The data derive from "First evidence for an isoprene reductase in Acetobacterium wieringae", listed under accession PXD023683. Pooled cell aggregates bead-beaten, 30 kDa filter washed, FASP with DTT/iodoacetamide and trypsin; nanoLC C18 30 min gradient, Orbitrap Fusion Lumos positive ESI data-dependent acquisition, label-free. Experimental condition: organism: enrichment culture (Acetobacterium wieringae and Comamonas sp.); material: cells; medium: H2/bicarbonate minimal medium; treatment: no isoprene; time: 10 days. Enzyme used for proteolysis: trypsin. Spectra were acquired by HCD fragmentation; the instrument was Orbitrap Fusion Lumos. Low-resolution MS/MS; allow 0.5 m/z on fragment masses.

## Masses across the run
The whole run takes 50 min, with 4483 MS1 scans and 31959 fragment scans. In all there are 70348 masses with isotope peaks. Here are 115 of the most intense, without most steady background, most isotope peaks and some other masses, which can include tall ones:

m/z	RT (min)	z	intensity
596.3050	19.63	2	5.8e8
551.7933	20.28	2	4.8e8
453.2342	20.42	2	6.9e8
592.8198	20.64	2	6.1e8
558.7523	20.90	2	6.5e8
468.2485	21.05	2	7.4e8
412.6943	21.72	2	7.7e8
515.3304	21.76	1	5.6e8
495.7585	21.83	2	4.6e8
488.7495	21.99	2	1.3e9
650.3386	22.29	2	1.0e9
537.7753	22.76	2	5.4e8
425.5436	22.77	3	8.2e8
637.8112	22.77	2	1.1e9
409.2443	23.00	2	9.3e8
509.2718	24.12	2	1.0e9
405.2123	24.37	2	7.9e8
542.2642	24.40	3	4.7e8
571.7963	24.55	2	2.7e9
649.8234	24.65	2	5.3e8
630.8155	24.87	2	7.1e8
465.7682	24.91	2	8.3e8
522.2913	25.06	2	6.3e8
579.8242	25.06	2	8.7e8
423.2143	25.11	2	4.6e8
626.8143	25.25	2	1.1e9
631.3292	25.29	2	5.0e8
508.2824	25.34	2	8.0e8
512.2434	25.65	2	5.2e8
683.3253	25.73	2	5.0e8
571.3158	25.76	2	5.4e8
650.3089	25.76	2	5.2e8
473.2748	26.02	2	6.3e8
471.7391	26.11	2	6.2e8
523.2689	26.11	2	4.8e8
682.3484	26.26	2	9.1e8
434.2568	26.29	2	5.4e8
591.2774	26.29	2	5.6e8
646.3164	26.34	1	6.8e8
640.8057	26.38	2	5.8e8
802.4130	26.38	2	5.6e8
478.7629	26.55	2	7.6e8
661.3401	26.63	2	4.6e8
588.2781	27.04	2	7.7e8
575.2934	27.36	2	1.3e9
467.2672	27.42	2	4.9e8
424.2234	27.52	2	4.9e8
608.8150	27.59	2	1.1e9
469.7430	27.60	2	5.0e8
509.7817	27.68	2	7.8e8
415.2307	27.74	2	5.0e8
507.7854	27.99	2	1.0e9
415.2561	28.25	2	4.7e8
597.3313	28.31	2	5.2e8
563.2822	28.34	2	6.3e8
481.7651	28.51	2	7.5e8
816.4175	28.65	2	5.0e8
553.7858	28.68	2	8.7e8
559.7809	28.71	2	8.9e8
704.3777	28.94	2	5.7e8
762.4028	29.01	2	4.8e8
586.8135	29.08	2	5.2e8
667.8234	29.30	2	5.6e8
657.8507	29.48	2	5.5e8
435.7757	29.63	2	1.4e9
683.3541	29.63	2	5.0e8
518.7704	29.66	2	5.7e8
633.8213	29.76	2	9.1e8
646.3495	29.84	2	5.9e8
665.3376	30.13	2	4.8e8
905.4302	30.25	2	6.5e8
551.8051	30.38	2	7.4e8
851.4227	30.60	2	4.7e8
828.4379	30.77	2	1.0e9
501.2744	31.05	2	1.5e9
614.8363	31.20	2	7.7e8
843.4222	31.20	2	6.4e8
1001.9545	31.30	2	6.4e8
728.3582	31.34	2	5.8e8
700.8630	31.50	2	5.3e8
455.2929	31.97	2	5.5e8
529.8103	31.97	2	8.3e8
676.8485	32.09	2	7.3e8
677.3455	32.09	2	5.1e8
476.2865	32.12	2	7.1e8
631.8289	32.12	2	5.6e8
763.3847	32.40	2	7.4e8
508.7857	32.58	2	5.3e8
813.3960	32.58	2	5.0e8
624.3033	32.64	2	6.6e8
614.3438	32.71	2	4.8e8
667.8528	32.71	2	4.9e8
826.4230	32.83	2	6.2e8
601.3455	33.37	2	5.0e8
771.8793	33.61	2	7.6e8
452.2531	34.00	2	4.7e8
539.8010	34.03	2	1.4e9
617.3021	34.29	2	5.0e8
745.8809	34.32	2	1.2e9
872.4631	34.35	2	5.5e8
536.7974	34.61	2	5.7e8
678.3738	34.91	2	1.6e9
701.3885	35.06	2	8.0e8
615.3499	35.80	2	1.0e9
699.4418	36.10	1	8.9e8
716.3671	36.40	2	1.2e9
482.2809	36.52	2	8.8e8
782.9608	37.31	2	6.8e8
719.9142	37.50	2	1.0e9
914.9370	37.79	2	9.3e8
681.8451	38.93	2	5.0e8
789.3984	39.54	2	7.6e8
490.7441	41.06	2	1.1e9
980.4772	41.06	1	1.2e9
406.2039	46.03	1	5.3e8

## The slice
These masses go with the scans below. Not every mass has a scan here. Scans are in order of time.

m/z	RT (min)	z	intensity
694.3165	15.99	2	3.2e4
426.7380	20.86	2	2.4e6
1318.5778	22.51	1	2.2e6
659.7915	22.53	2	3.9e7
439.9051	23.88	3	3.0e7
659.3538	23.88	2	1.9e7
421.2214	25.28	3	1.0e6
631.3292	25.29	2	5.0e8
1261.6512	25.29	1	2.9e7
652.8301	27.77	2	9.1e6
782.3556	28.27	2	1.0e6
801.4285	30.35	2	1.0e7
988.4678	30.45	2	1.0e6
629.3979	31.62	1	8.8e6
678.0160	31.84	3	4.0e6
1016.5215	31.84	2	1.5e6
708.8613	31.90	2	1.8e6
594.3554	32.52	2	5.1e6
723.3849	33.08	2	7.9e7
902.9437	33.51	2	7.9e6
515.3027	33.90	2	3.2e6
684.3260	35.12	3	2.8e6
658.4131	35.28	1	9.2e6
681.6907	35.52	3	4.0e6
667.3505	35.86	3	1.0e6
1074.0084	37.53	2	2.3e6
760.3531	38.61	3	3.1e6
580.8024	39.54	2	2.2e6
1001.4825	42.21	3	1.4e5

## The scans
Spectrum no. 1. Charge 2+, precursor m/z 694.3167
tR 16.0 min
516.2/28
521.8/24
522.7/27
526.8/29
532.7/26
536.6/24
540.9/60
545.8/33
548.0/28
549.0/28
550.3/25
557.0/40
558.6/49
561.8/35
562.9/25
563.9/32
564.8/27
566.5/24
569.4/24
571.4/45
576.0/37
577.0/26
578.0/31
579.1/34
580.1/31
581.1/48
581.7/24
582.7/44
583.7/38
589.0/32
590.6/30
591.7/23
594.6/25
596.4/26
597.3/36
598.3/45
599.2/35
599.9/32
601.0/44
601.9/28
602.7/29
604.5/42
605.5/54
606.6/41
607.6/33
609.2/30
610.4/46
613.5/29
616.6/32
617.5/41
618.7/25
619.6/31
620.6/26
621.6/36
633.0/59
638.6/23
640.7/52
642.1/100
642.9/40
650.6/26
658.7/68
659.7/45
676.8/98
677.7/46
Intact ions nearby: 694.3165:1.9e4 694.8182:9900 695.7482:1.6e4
Peptide matches: unassigned

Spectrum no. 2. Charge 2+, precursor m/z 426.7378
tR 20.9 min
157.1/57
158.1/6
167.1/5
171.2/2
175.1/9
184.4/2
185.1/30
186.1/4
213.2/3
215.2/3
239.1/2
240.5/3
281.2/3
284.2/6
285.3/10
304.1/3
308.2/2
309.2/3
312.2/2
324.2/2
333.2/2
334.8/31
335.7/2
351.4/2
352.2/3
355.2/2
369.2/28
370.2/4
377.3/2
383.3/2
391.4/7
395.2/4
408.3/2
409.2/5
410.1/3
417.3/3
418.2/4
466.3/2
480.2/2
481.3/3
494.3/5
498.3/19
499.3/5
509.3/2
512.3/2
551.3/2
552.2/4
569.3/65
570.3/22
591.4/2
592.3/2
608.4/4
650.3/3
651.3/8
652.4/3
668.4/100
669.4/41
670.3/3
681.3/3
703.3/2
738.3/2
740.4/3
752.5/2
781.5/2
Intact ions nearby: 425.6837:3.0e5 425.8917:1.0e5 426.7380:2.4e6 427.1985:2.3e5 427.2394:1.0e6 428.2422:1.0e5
Peptide matches: {"AIVGHAER": "probable"}
Assigned peaks:
175.1  y1
304.1  y2
512.3  y4
569.3  y5
285.3  y5++
668.4  y6
334.8  y6++
781.5  y7
185.1  b2
284.2  b3
494.3  y4-H2O
552.2  y5-NH3
651.3  y6-NH3
167.1  b2-H2O
157.1  a2
570.3  y5 isotope
652.4  y6-NH3 isotope
669.4  y6 isotope

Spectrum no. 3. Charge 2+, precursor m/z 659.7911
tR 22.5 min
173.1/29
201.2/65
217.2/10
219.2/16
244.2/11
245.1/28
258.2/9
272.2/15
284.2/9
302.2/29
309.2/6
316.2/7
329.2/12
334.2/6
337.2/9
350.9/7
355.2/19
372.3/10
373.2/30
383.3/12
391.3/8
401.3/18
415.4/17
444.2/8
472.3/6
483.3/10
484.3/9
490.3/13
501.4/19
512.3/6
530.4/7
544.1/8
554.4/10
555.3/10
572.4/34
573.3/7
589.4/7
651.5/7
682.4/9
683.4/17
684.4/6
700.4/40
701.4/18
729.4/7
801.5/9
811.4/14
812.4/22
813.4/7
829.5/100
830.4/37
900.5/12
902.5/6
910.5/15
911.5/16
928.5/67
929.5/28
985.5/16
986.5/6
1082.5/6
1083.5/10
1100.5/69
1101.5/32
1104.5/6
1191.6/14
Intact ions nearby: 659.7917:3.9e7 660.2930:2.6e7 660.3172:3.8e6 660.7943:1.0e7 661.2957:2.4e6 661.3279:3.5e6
Peptide matches: {"KDQEAQEVGDEA": "confident"}
Assigned peaks:
219.2  y2
334.2  y3
391.3  y4
490.3  y5
244.2  b2
372.3  b3
501.4  b4
572.4  b5
700.4  b6
350.9  b6++
829.5  b7
415.4  b7++
928.5  b8
985.5  b9
1100.5  b10
201.2  y2-H2O
316.2  y3-H2O
373.2  y4-H2O
472.3  y5-H2O
729.4  y7-H2O
355.2  b3-NH3
483.3  b4-H2O
554.4  b5-H2O
555.3  b5-NH3
682.4  b6-H2O
683.4  b6-NH3
811.4  b7-H2O
812.4  b7-NH3
910.5  b8-H2O
911.5  b8-NH3
1082.5  b10-H2O
1083.5  b10-NH3
900.5  a8
801.5  y8-NH3 or a7
573.3  b5 isotope
684.4  b6-NH3 isotope
701.4  b6 isotope
813.4  b7-NH3 isotope
830.4  b7 isotope
986.5  b9 isotope
1101.5  b10 isotope

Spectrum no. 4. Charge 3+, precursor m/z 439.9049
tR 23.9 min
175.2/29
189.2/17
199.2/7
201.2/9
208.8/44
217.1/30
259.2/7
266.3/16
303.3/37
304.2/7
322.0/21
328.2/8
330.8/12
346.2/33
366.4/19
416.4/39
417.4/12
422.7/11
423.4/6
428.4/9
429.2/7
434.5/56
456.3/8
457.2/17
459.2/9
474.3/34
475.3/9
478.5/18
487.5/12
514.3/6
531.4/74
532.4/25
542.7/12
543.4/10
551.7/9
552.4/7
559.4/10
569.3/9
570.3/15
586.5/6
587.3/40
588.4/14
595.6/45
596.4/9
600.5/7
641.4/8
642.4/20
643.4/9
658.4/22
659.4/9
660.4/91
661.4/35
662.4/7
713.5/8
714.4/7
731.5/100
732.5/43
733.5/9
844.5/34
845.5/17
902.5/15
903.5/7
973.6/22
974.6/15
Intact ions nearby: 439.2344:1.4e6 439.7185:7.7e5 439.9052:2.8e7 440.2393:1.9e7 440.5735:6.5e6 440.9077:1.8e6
Peptide matches: {"KSEELAEDIKR": "confident"}
Assigned peaks:
175.2  y1
303.3  y2
416.4  y3
208.8  y3++
531.4  y4
266.3  y4++
660.4  y5
330.8  y5++
731.5  y6
366.4  y6++
844.5  y7
422.7  y7++
973.6  y8
487.5  y8++
595.6  y10++
474.3  b4
587.3  b5
658.4  b6
902.5  b8
514.3  y4-NH3
642.4  y5-H2O
713.5  y6-H2O
478.5  y8-H2O++
586.5  y10-H2O++
199.2  b2-NH3
328.2  b3-NH3
456.3  b4-H2O
457.2  b4-NH3
569.3  b5-H2O
641.4  b6-NH3
417.4  y3 isotope
475.3  b4 isotope
532.4  y4 isotope
588.4  b5 isotope
643.4  y5-H2O isotope
659.4  b6 isotope
661.4  y5 isotope
732.5  y6 isotope
845.5  y7 isotope
903.5  b8 isotope
974.6  y8 isotope

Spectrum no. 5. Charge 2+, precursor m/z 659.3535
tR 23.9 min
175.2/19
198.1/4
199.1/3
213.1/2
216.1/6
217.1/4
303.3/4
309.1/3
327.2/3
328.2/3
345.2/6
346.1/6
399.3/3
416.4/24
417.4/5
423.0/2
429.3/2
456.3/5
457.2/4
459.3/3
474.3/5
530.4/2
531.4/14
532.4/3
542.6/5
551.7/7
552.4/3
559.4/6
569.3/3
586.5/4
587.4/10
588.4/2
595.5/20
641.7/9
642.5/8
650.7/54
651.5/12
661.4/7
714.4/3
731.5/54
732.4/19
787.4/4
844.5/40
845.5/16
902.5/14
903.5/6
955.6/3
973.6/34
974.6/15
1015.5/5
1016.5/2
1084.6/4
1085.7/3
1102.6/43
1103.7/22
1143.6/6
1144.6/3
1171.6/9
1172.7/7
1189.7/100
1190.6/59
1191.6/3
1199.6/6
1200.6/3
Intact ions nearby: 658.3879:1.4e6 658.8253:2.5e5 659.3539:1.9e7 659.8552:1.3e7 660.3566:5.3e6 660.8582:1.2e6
The same neutral mass as scan 4, in a different charge state and at about the same time. The peaks in common include scan 4's y2, y3, y4, y6, y7, y7++, y8 and y10++.
Peptide matches: {"KSEELAEDIKR": "confident"}
Assigned peaks:
175.2  y1
303.3  y2
416.4  y3
531.4  y4
731.5  y6
844.5  y7
423.0  y7++
973.6  y8
1102.6  y9
1189.7  y10
595.5  y10++
216.1  b2
345.2  b3
474.3  b4
587.4  b5
787.4  b7
902.5  b8
1015.5  b9
1143.6  b10
399.3  y3-NH3
714.4  y6-NH3
955.6  y8-H2O
1084.6  y9-H2O
1171.6  y10-H2O
198.1  b2-H2O
327.2  b3-H2O
456.3  b4-H2O
569.3  b5-H2O
559.4  a5
650.7  p-H2O++
417.4  y3 isotope
532.4  y4 isotope
588.4  b5 isotope
732.4  y6 isotope
845.5  y7 isotope
903.5  b8 isotope
974.6  y8 isotope
1016.5  b9 isotope
1103.7  y9 isotope
1144.6  b10 isotope
1190.6  y10 isotope

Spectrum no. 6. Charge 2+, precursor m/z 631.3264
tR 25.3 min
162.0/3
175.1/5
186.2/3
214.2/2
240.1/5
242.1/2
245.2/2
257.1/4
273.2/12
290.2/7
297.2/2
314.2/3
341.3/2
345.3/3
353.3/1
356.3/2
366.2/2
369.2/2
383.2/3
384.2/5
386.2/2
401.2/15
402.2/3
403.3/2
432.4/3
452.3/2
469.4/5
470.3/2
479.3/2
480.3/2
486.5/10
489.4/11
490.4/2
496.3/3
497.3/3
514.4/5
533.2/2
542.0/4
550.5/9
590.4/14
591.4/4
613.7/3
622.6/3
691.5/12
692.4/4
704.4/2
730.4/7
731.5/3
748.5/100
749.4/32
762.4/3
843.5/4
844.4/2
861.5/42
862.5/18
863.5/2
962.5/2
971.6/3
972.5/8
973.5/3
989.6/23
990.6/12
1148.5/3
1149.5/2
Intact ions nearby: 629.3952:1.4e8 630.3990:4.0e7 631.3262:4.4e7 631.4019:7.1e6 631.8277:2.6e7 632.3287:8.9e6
Peptide matches: {"SGQQLGTTGSGLR": "confident"}
Assigned peaks:
175.1  y1
345.3  y3
432.4  y4
489.4  y5
590.4  y6
691.5  y7
748.5  y8
861.5  y9
989.6  y10
273.2  b3
401.2  b4
514.4  b5
730.4  y8-H2O
843.5  y9-H2O
971.6  y10-H2O
972.5  y10-NH3
486.5  y10-H2O++
550.5  y11-H2O++
383.2  b4-H2O
384.2  b4-NH3
496.3  b5-H2O
497.3  b5-NH3
245.2  a3
622.6  p-H2O++
402.2  b4 isotope
490.4  y5 isotope
591.4  y6 isotope
692.4  y7 isotope
749.4  y8 isotope
862.5  y9 isotope
973.5  y10-NH3 isotope
990.6  y10 isotope

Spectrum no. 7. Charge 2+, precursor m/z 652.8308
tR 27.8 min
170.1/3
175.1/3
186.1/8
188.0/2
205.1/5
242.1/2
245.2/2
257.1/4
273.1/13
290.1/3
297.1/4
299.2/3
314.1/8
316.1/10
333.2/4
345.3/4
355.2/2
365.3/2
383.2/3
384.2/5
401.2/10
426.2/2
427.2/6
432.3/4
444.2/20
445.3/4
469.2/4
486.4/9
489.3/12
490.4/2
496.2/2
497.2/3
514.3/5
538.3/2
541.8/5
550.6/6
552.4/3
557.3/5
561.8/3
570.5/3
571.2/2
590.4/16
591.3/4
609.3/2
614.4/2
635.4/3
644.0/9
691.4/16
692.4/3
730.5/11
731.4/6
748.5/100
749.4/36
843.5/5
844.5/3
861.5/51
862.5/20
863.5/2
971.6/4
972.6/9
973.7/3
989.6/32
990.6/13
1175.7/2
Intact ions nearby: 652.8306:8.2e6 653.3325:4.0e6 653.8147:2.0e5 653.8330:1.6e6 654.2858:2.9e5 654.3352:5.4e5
Relative to scan 6, this peptide measures about 43.01 Da heavier. Recurring here: scan 6's y3, y4, y5, y6, y7, y8, y9 and y10. Shifted by that mass: scan 6's b3 to 316.1, b4 to 444.2, b5 to 557.3.
Peptide matches: {"(+43.01)-SGQQLGTTGSGLR": "likely"}
Assigned peaks:
175.1  y1
345.3  y3
432.3  y4
489.3  y5
590.4  y6
691.4  y7
748.5  y8
861.5  y9
989.6  y10
188.0  b2
316.1  b3
444.2  b4
557.3  b5
614.4  b6
730.5  y8-H2O
843.5  y9-H2O
971.6  y10-H2O
972.6  y10-NH3
486.4  y10-H2O++
170.1  b2-H2O
299.2  b3-NH3
426.2  b4-H2O
427.2  b4-NH3
644.0  p-H2O++
445.3  b4 isotope
490.4  y5 isotope
591.3  y6 isotope
692.4  y7 isotope
749.4  y8 isotope
862.5  y9 isotope
973.7  y10-NH3 isotope
990.6  y10 isotope

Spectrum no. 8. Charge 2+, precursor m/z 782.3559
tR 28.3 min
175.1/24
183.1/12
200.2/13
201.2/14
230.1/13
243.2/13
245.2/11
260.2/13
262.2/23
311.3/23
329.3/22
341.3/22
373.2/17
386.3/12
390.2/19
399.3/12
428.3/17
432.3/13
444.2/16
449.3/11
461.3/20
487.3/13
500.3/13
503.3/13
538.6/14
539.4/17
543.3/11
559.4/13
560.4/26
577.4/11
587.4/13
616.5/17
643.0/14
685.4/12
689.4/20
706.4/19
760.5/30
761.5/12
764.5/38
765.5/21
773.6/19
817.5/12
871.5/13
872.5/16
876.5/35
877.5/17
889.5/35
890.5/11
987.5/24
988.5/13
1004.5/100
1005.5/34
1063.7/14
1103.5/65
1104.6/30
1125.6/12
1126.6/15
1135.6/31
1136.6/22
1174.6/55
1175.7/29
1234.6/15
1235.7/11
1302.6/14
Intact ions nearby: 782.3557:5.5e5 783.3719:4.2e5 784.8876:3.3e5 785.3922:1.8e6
Peptide matches: {"FNQAVDEAEQAADR": "confident"}
Assigned peaks:
175.1  y1
432.3  y4
689.4  y6
760.5  y7
889.5  y8
1004.5  y9
1103.5  y10
1174.6  y11
1302.6  y12
262.2  b2
390.2  b3
461.3  b4
871.5  y8-H2O
245.2  b2-NH3
373.2  b3-NH3
444.2  b4-NH3
543.3  b5-NH3 or y5-NH3
560.4  y5 or b5
987.5  b9-NH3 or y9-NH3
773.6  p-H2O++
761.5  y7 isotope
890.5  y8 isotope
1005.5  y9 isotope
1104.6  y10 isotope
1175.7  y11 isotope

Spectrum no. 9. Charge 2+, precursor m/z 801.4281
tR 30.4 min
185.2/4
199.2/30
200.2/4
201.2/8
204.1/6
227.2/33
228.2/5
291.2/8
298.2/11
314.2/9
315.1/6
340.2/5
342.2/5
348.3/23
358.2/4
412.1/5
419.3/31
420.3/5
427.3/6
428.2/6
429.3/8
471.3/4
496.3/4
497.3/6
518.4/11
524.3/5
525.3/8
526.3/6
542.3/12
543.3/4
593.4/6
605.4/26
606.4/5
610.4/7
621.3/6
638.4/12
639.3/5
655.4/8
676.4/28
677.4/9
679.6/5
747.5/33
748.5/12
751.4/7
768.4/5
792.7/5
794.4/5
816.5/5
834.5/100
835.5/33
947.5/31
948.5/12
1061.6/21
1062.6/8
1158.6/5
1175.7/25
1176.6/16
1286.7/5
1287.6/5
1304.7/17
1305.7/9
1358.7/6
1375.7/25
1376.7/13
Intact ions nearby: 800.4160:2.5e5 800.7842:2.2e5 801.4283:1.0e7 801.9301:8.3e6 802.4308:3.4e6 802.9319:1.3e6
Peptide matches: {"LLAENNLSAASVAGSGK": "confident"}
Assigned peaks:
204.1  y2
291.2  y3
348.3  y4
419.3  y5
518.4  y6
605.4  y7
676.4  y8
747.5  y9
834.5  y10
947.5  y11
1061.6  y12
1175.7  y13
1304.7  y14
1375.7  y15
227.2  b2
298.2  b3
427.3  b4
655.4  b6
768.4  b7
816.5  y10-H2O
1158.6  y13-NH3
1286.7  y14-H2O
1287.6  y14-NH3
1358.7  y15-NH3
524.3  b5-NH3
638.4  b6-NH3
751.4  b7-NH3
199.2  a2
792.7  p-H2O++
420.3  y5 isotope
606.4  y7 isotope
639.3  b6-NH3 isotope
677.4  y8 isotope
748.5  y9 isotope
835.5  y10 isotope
948.5  y11 isotope
1062.6  y12 isotope
1176.6  y13 isotope
1305.7  y14 isotope
1376.7  y15 isotope

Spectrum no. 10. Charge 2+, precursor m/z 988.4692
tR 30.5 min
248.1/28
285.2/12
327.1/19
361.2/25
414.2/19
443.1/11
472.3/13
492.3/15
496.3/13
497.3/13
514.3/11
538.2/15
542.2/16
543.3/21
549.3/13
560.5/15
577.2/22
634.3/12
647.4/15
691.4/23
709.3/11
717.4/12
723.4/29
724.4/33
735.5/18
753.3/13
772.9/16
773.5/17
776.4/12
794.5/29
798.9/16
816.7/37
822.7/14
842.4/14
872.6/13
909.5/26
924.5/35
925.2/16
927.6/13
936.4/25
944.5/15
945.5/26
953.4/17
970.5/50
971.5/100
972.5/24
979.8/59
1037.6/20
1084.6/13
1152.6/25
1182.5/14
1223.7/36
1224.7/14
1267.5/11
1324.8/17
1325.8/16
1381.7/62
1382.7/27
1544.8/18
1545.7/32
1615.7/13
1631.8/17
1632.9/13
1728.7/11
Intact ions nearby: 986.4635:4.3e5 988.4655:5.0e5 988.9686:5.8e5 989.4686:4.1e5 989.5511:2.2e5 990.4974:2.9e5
Peptide matches: {"AGSESYGTADKDFSAQLTK": "confident"}
Assigned peaks:
248.1  y2
361.2  y3
560.5  y5
647.4  y6
794.5  y7
909.5  y8
1037.6  y9
1152.6  y10
1223.7  y11
1324.8  y12
1381.7  y13
691.4  y13++
1544.8  y14
772.9  y14++
1631.8  y15
816.7  y15++
924.5  y17++
953.4  y18++
753.3  b8
1182.5  b12
1615.7  b16
1728.7  b17
472.3  y4-NH3
543.3  y5-NH3
776.4  y7-H2O
327.1  b4-H2O
414.2  b5-H2O
577.2  b6-H2O
634.3  b7-H2O
735.5  b8-H2O or b15-H2O++
979.8  p-H2O++
1224.7  y11 isotope
1325.8  y12 isotope
1382.7  y13 isotope
1632.9  y15 isotope

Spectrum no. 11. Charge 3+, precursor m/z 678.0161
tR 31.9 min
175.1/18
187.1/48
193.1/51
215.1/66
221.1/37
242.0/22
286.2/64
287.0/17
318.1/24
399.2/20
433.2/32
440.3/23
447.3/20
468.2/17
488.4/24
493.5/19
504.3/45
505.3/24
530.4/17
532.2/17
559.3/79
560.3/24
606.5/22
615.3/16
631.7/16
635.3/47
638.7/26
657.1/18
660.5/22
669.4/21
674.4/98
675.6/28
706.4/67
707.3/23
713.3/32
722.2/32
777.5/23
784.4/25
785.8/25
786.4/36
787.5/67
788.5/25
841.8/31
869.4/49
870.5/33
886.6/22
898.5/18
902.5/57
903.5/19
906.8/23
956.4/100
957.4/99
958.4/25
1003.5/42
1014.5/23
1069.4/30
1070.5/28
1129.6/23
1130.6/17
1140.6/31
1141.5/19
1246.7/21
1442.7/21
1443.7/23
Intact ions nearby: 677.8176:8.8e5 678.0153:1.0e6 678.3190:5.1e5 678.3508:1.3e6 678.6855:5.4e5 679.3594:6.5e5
Peptide matches: {"GYLQKPVDQTDLDAAIER": "confident"}
Assigned peaks:
175.1  y1
488.4  y4
559.3  y5
674.4  y6
787.5  y7
902.5  y8
1003.5  y9
1246.7  y11
1442.7  y13
722.2  y13++
785.8  y14++
906.8  y16++
221.1  b2
786.4  b7
399.2  y3-H2O
493.5  y9-H2O++
669.4  b6-H2O
193.1  a2
560.3  y5 isotope
788.5  y7 isotope
903.5  y8 isotope
1443.7  y13 isotope

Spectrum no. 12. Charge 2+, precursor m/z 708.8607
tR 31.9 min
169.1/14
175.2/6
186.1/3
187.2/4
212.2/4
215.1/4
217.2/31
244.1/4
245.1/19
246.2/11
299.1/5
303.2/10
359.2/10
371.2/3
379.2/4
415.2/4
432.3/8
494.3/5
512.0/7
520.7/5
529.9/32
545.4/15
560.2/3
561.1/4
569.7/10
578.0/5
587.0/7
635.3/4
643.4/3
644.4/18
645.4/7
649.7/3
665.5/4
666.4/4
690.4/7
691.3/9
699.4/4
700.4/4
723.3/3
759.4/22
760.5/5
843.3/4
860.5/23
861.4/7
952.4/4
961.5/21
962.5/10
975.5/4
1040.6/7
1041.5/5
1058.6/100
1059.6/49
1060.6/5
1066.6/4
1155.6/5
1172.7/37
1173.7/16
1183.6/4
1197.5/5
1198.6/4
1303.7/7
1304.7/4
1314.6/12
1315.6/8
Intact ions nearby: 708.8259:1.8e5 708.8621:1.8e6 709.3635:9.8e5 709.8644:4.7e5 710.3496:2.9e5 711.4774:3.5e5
Peptide matches: {"IMNPTTDVLEQR": "confident"}
Assigned peaks:
175.2  y1
303.2  y2
432.3  y3
545.4  y4
644.4  y5
759.4  y6
860.5  y7
961.5  y8
1058.6  y9
529.9  y9++
1172.7  y10
1303.7  y11
245.1  b2
359.2  b3
415.2  y3-NH3
1040.6  y9-H2O
1155.6  y10-NH3
217.2  a2
645.4  y5 isotope
760.5  y6 isotope
861.4  y7 isotope
962.5  y8 isotope
1059.6  y9 isotope
1173.7  y10 isotope
1304.7  y11 isotope

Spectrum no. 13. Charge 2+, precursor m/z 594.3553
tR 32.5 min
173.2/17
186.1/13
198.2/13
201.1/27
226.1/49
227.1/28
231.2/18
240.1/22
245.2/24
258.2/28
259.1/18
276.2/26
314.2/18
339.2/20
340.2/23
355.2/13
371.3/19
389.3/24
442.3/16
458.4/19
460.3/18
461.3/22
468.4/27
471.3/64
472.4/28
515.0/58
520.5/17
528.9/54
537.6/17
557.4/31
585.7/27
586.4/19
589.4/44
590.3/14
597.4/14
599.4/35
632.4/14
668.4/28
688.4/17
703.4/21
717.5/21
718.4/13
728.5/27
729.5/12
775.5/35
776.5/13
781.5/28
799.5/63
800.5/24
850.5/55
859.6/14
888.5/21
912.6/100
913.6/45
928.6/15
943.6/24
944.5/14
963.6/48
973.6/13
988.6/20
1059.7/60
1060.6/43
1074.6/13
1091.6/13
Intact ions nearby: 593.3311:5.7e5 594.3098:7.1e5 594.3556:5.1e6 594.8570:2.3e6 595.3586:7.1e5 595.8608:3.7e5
Peptide matches: {"KFLAEKPELL": "confident"}
Assigned peaks:
245.2  y2
471.3  y4
599.4  y5
728.5  y6
799.5  y7
912.6  y8
1059.7  y9
276.2  b2
389.3  b3
460.3  b4
589.4  b5
717.5  b6
943.6  b8
528.9  b9++
781.5  y7-H2O
258.2  b2-H2O
371.3  b3-H2O
442.3  b4-H2O
590.3  b5 isotope
718.4  b6 isotope
729.5  y6 isotope
800.5  y7 isotope
913.6  y8 isotope
944.5  b8 isotope
1060.6  y9 isotope

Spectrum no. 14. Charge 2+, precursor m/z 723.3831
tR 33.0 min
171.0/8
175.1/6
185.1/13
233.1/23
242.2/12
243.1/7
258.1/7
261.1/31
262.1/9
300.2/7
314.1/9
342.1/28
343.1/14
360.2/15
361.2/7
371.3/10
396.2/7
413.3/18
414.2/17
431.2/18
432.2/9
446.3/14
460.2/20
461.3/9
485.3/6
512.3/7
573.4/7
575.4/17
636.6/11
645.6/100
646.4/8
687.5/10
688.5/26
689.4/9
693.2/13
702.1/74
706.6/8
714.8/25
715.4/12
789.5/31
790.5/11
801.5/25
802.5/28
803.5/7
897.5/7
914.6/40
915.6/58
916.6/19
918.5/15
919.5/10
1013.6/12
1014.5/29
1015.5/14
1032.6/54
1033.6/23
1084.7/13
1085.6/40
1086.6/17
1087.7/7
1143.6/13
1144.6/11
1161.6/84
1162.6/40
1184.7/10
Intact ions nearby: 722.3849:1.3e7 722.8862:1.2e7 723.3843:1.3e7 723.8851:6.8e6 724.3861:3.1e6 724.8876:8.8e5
Peptide matches: {"(+43.01)-IKENETLESALR": "probable"}
Assigned peaks:
175.1  y1
446.3  y4
575.4  y5
688.5  y6
789.5  y7
918.5  y8
1032.6  y9
1161.6  y10
645.6  y11++
414.2  b3
1014.5  y9-H2O
1143.6  y10-H2O
396.2  b3-H2O
636.6  b11++ or y11-H2O++
689.4  y6 isotope
790.5  y7 isotope
919.5  y8 isotope
1033.6  y9 isotope
1162.6  y10 isotope

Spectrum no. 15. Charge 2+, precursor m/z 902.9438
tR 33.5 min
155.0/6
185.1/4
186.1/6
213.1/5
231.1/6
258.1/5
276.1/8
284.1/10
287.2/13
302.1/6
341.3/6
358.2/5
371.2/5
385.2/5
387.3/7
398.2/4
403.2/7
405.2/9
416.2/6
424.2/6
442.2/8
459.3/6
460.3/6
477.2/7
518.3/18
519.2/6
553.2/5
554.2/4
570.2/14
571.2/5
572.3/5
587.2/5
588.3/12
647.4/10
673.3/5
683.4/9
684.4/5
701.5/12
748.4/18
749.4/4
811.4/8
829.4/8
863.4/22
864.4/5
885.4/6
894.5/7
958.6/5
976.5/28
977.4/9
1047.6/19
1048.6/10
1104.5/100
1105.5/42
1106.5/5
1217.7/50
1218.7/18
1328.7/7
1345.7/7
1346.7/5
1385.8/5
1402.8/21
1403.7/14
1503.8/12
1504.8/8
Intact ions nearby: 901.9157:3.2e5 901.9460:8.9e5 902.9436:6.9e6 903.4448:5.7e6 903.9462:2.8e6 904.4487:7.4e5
Peptide matches: {"ATETGQLGALDTELEEK": "confident"}
Assigned peaks:
276.1  y2
405.2  y3
518.3  y4
647.4  y5
748.4  y6
863.4  y7
976.5  y8
1047.6  y9
1104.5  y10
1217.7  y11
1345.7  y12
1402.8  y13
1503.8  y14
302.1  b3
403.2  b4
460.3  b5
588.3  b6
701.5  b7
829.4  b9
258.1  y2-H2O
387.3  y3-H2O
958.6  y8-H2O
1328.7  y12-NH3
1385.8  y13-NH3
155.0  b2-H2O
284.1  b3-H2O
385.2  b4-H2O
442.2  b5-H2O
570.2  b6-H2O
683.4  b7-H2O
811.4  b9-H2O
519.2  y4 isotope
749.4  y6 isotope
864.4  y7 isotope
977.4  y8 isotope
1048.6  y9 isotope
1105.5  y10 isotope
1218.7  y11 isotope
1346.7  y12 isotope
1403.7  y13 isotope
1504.8  y14 isotope

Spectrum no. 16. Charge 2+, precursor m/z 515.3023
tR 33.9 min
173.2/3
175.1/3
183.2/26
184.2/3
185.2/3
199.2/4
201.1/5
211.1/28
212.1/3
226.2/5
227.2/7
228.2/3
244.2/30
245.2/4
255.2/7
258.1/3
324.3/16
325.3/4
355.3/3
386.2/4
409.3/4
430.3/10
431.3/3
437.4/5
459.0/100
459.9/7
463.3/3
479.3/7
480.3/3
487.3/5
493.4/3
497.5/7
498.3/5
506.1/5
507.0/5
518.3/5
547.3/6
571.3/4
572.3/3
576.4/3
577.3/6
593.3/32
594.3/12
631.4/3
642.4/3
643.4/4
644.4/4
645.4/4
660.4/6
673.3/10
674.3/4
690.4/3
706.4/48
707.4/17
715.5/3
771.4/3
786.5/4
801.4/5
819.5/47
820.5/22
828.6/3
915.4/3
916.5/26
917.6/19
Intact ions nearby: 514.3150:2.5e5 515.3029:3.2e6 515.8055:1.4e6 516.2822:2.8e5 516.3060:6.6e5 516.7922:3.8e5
Peptide matches: {"LPLLYGEPK": "confident"}
Assigned peaks:
244.2  y2
430.3  y4
593.3  y5
706.4  y6
819.5  y7
916.5  y8
459.0  y8++
211.1  b2
324.3  b3
437.4  b4
786.5  b7
226.2  y2-H2O
227.2  y2-NH3
355.3  y3-H2O
576.4  y5-NH3
801.4  y7-H2O
183.2  a2
409.3  a4
431.3  y4 isotope
594.3  y5 isotope
707.4  y6 isotope
820.5  y7 isotope
917.6  y8 isotope

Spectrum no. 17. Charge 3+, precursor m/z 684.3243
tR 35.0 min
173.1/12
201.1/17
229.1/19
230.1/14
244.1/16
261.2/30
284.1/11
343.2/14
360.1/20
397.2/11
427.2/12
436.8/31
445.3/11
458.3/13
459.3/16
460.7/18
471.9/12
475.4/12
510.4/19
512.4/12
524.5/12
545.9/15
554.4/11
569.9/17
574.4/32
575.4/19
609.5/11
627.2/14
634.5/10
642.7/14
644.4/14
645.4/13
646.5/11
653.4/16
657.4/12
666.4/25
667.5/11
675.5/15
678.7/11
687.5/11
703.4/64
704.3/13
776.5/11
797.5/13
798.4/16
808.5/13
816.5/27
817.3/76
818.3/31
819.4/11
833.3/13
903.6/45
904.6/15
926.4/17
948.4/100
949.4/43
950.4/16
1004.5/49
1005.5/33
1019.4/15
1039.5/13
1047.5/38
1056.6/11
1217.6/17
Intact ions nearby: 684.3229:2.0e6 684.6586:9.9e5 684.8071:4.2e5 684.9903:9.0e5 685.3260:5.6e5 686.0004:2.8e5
Peptide matches: {"AEERSEDMVTSIEDVVNK": "confident"}
Assigned peaks:
261.2  y2
360.1  y3
459.3  y4
574.4  y5
703.4  y6
816.5  y7
903.6  y8
1004.5  y9
675.5  y12++
926.4  y16++
201.1  b2
817.3  b7
948.4  b8
1047.5  b9
524.5  b9++
343.2  y3-NH3
798.4  y7-H2O
173.1  a2
1217.6  y11-NH3 or b11-H2O
678.7  p-H2O+++
704.3  y6 isotope
818.3  b7 isotope
904.6  y8 isotope
949.4  b8 isotope
1005.5  y9 isotope

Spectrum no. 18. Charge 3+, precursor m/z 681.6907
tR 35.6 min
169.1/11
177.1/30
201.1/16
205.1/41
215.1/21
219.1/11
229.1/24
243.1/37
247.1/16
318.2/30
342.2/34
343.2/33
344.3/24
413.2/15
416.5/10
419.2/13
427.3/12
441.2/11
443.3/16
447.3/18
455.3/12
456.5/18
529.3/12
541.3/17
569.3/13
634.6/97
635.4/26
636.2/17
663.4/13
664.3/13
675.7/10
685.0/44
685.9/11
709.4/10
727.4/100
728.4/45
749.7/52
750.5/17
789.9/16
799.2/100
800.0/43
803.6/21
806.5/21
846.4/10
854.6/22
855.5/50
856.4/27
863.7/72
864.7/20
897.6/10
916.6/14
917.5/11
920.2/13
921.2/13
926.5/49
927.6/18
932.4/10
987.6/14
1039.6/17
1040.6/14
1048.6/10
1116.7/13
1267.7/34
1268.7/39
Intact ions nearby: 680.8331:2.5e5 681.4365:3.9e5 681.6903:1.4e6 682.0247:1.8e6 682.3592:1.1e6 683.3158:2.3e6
Peptide matches: {"GFLEVETPMLAKPTPEGAR": "confident"}
Assigned peaks:
529.3  y5
727.4  y7
855.5  y8
926.5  y9
1039.6  y10
1267.7  y12
634.6  y12++
685.0  y13++
749.7  y14++
799.2  y15++
863.7  y16++
920.2  y17++
205.1  b2
318.2  b3
447.3  b4
806.5  b15++
229.1  y2-NH3
709.4  y7-H2O
789.9  y15-H2O++
854.6  y16-H2O++
177.1  a2
728.4  y7 isotope
856.4  y8 isotope
927.6  y9 isotope

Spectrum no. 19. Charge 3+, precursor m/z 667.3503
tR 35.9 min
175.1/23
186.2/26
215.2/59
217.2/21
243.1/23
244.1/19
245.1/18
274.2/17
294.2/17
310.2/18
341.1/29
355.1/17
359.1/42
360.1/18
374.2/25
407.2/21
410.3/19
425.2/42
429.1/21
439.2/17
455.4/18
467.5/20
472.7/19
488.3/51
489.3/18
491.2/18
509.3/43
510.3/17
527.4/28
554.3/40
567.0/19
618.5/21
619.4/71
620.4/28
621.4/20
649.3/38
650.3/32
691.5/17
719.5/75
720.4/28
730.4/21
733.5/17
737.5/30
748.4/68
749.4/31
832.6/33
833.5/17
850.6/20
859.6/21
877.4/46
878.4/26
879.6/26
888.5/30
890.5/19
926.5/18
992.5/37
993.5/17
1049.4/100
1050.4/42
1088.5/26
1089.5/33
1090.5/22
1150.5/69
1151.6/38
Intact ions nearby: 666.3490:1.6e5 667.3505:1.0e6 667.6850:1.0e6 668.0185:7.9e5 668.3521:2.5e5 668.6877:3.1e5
Peptide matches: {"EIGKVPLLTGDEEMELAR": "confident"}
Assigned peaks:
175.1  y1
359.1  y3
488.3  y4
619.4  y5
310.2  y5++
748.4  y6
877.4  y7
439.2  y7++
992.5  y8
1049.4  y9
1150.5  y10
879.6  y16++
243.1  b2
527.4  b5
850.6  b8
691.5  b13++
730.4  y6-H2O
410.3  b4-H2O
509.3  b5-H2O
719.5  b7-H2O
467.5  b9-H2O++
215.2  a2
737.5  b7 or y13++
489.3  y4 isotope
620.4  y5 isotope
749.4  y6 isotope
878.4  y7 isotope
993.5  y8 isotope
1050.4  y9 isotope
1151.6  y10 isotope

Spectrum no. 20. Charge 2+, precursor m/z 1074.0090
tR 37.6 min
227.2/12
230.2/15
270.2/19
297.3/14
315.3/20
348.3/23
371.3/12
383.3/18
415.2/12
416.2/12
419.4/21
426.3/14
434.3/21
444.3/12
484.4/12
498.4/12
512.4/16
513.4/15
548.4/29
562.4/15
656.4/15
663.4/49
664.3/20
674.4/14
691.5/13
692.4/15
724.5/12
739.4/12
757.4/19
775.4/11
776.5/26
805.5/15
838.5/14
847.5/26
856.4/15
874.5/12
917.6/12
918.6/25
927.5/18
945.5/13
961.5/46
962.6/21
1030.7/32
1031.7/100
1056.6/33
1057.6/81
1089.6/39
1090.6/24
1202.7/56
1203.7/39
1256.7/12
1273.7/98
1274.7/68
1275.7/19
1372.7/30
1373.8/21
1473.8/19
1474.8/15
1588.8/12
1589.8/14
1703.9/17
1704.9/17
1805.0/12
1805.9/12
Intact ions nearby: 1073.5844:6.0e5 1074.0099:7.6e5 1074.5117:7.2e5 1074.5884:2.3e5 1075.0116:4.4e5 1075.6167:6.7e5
Peptide matches: {"GDGLTDDTVALQNAIDEASNK": "confident"}
Assigned peaks:
348.3  y3
419.4  y4
548.4  y5
663.4  y6
776.5  y7
847.5  y8
961.5  y9
1089.6  y10
1202.7  y11
1273.7  y12
1372.7  y13
1473.8  y14
1588.8  y15
1703.9  y16
1805.0  y17
230.2  b3
444.3  b5
674.4  b7
775.4  b8
874.5  b9
945.5  b10
1256.7  y12-NH3
426.3  b5-H2O
656.4  b7-H2O
757.4  b8-H2O
856.4  b9-H2O
927.5  b10-H2O
315.3  a4
416.2  a5
664.3  y6 isotope
962.6  y9 isotope
1090.6  y10 isotope
1203.7  y11 isotope
1274.7  y12 isotope
1373.8  y13 isotope
1474.8  y14 isotope
1589.8  y15 isotope
1704.9  y16 isotope
1805.9  y17 isotope

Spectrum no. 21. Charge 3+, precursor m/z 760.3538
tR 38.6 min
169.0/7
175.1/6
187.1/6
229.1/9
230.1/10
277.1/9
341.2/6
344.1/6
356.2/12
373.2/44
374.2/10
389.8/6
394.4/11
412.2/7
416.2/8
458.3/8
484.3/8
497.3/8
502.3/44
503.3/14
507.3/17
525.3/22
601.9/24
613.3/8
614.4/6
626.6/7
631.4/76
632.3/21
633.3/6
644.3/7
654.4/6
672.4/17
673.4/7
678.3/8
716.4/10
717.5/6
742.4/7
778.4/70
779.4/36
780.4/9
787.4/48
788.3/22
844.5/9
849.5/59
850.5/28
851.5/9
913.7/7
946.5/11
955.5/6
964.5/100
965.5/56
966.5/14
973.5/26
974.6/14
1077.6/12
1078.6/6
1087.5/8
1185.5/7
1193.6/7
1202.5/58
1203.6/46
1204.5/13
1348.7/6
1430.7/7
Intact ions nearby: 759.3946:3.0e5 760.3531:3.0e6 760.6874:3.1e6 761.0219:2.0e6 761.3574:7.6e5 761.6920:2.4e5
Peptide matches: {"APVGSIFDGENDLDAFEEPTR": "confident"}
Assigned peaks:
175.1  y1
373.2  y3
187.1  y3++
502.3  y4
631.4  y5
778.4  y6
389.8  y6++
849.5  y7
964.5  y8
1077.6  y9
169.0  b2
412.2  b5
525.3  b6
672.4  b7
787.4  b8
844.5  b9
973.5  b10
1087.5  b11
1202.5  b12
601.9  b12++
1430.7  b14
356.2  y3-NH3
484.3  y4-H2O
613.3  y5-H2O
946.5  y8-H2O
507.3  b6-H2O
955.5  b10-H2O
1185.5  b12-NH3
742.4  b15-H2O++
497.3  a6
394.4  b8++ or b5-H2O
374.2  y3 isotope
503.3  y4 isotope
632.3  y5 isotope
673.4  b7 isotope
779.4  y6 isotope
788.3  b8 isotope
850.5  y7 isotope
965.5  y8 isotope
974.6  b10 isotope
1078.6  y9 isotope
1203.6  b12 isotope

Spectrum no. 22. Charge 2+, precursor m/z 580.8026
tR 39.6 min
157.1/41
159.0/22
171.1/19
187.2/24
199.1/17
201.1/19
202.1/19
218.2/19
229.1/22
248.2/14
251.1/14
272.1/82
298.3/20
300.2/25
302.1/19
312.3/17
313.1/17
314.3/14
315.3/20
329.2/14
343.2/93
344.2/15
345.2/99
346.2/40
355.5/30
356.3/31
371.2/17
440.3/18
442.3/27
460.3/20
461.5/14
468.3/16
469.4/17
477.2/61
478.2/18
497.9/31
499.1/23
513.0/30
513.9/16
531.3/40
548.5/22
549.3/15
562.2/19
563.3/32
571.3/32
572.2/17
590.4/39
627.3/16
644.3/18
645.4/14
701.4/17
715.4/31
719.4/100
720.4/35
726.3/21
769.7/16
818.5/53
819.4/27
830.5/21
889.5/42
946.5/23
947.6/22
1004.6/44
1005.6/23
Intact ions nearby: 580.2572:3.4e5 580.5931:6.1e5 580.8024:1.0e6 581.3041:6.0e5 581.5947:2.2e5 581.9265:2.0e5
Peptide matches: {"(+43.01)-LDAVELMQAK": "probable"}
Assigned peaks:
218.2  y2
477.2  y4
590.4  y5
719.4  y6
818.5  y7
889.5  y8
1004.6  y9
157.1  b1
272.1  b2
343.2  b3
442.3  b4
571.3  b5
329.2  y3-NH3
460.3  y4-NH3
701.4  y6-H2O
315.3  a3
478.2  y4 isotope
720.4  y6 isotope
819.4  y7 isotope
1005.6  y9 isotope

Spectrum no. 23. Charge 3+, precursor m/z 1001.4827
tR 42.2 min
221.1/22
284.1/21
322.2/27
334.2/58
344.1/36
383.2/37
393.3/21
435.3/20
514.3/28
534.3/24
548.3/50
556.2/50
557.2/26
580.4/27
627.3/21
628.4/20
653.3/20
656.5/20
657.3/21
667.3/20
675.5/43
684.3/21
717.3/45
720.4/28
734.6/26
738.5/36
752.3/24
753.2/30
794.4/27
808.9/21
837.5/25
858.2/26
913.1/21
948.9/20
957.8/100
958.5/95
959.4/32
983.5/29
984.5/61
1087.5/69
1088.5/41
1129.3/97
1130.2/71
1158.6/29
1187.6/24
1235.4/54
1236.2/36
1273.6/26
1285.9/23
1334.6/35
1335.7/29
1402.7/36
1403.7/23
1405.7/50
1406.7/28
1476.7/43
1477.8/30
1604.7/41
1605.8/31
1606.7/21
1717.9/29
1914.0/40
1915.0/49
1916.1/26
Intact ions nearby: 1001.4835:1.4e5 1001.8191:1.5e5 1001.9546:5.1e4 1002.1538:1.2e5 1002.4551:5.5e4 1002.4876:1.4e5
Peptide matches: {"GYIVTPDPMDPVIQAAFNDGAIHEFER": "confident"}
Assigned peaks:
580.4  y4
717.3  y5
958.5  y8
1187.6  y10
1334.6  y11
1405.7  y12
1476.7  y13
1604.7  y14
1717.9  y15
1914.0  y17
957.8  y17++
1129.3  y20++
753.2  y20+++
1235.4  y22++
1285.9  y23++
221.1  b2
334.2  b3
534.3  b5
1158.6  a11
959.4  y8 isotope
1335.7  y11 isotope
1406.7  y12 isotope
1477.8  y13 isotope
1605.8  y14 isotope
1915.0  y17 isotope

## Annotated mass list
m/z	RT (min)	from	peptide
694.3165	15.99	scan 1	unknown
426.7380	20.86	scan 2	AIVGHAER
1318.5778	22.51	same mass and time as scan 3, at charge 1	KDQEAQEVGDEA
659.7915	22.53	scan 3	KDQEAQEVGDEA
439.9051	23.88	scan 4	KSEELAEDIKR
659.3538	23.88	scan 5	KSEELAEDIKR
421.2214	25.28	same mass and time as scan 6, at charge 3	SGQQLGTTGSGLR
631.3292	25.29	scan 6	SGQQLGTTGSGLR
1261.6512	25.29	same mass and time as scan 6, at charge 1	SGQQLGTTGSGLR
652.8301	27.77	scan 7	(+43.01)-SGQQLGTTGSGLR (uncertain)
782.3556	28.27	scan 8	FNQAVDEAEQAADR
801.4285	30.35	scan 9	LLAENNLSAASVAGSGK
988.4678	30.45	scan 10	AGSESYGTADKDFSAQLTK
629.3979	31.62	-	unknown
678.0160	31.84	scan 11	GYLQKPVDQTDLDAAIER
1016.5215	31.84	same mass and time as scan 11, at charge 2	GYLQKPVDQTDLDAAIER
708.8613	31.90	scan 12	IMNPTTDVLEQR
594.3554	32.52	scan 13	KFLAEKPELL
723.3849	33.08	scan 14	(+43.01)-IKENETLESALR
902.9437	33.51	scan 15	ATETGQLGALDTELEEK
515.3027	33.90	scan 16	LPLLYGEPK
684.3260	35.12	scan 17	AEERSEDMVTSIEDVVNK
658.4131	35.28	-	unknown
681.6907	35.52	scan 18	GFLEVETPMLAKPTPEGAR
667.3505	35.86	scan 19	EIGKVPLLTGDEEMELAR
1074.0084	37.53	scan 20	GDGLTDDTVALQNAIDEASNK
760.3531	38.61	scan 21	APVGSIFDGENDLDAFEEPTR
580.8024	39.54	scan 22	(+43.01)-LDAVELMQAK
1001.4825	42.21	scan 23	GYIVTPDPMDPVIQAAFNDGAIHEFER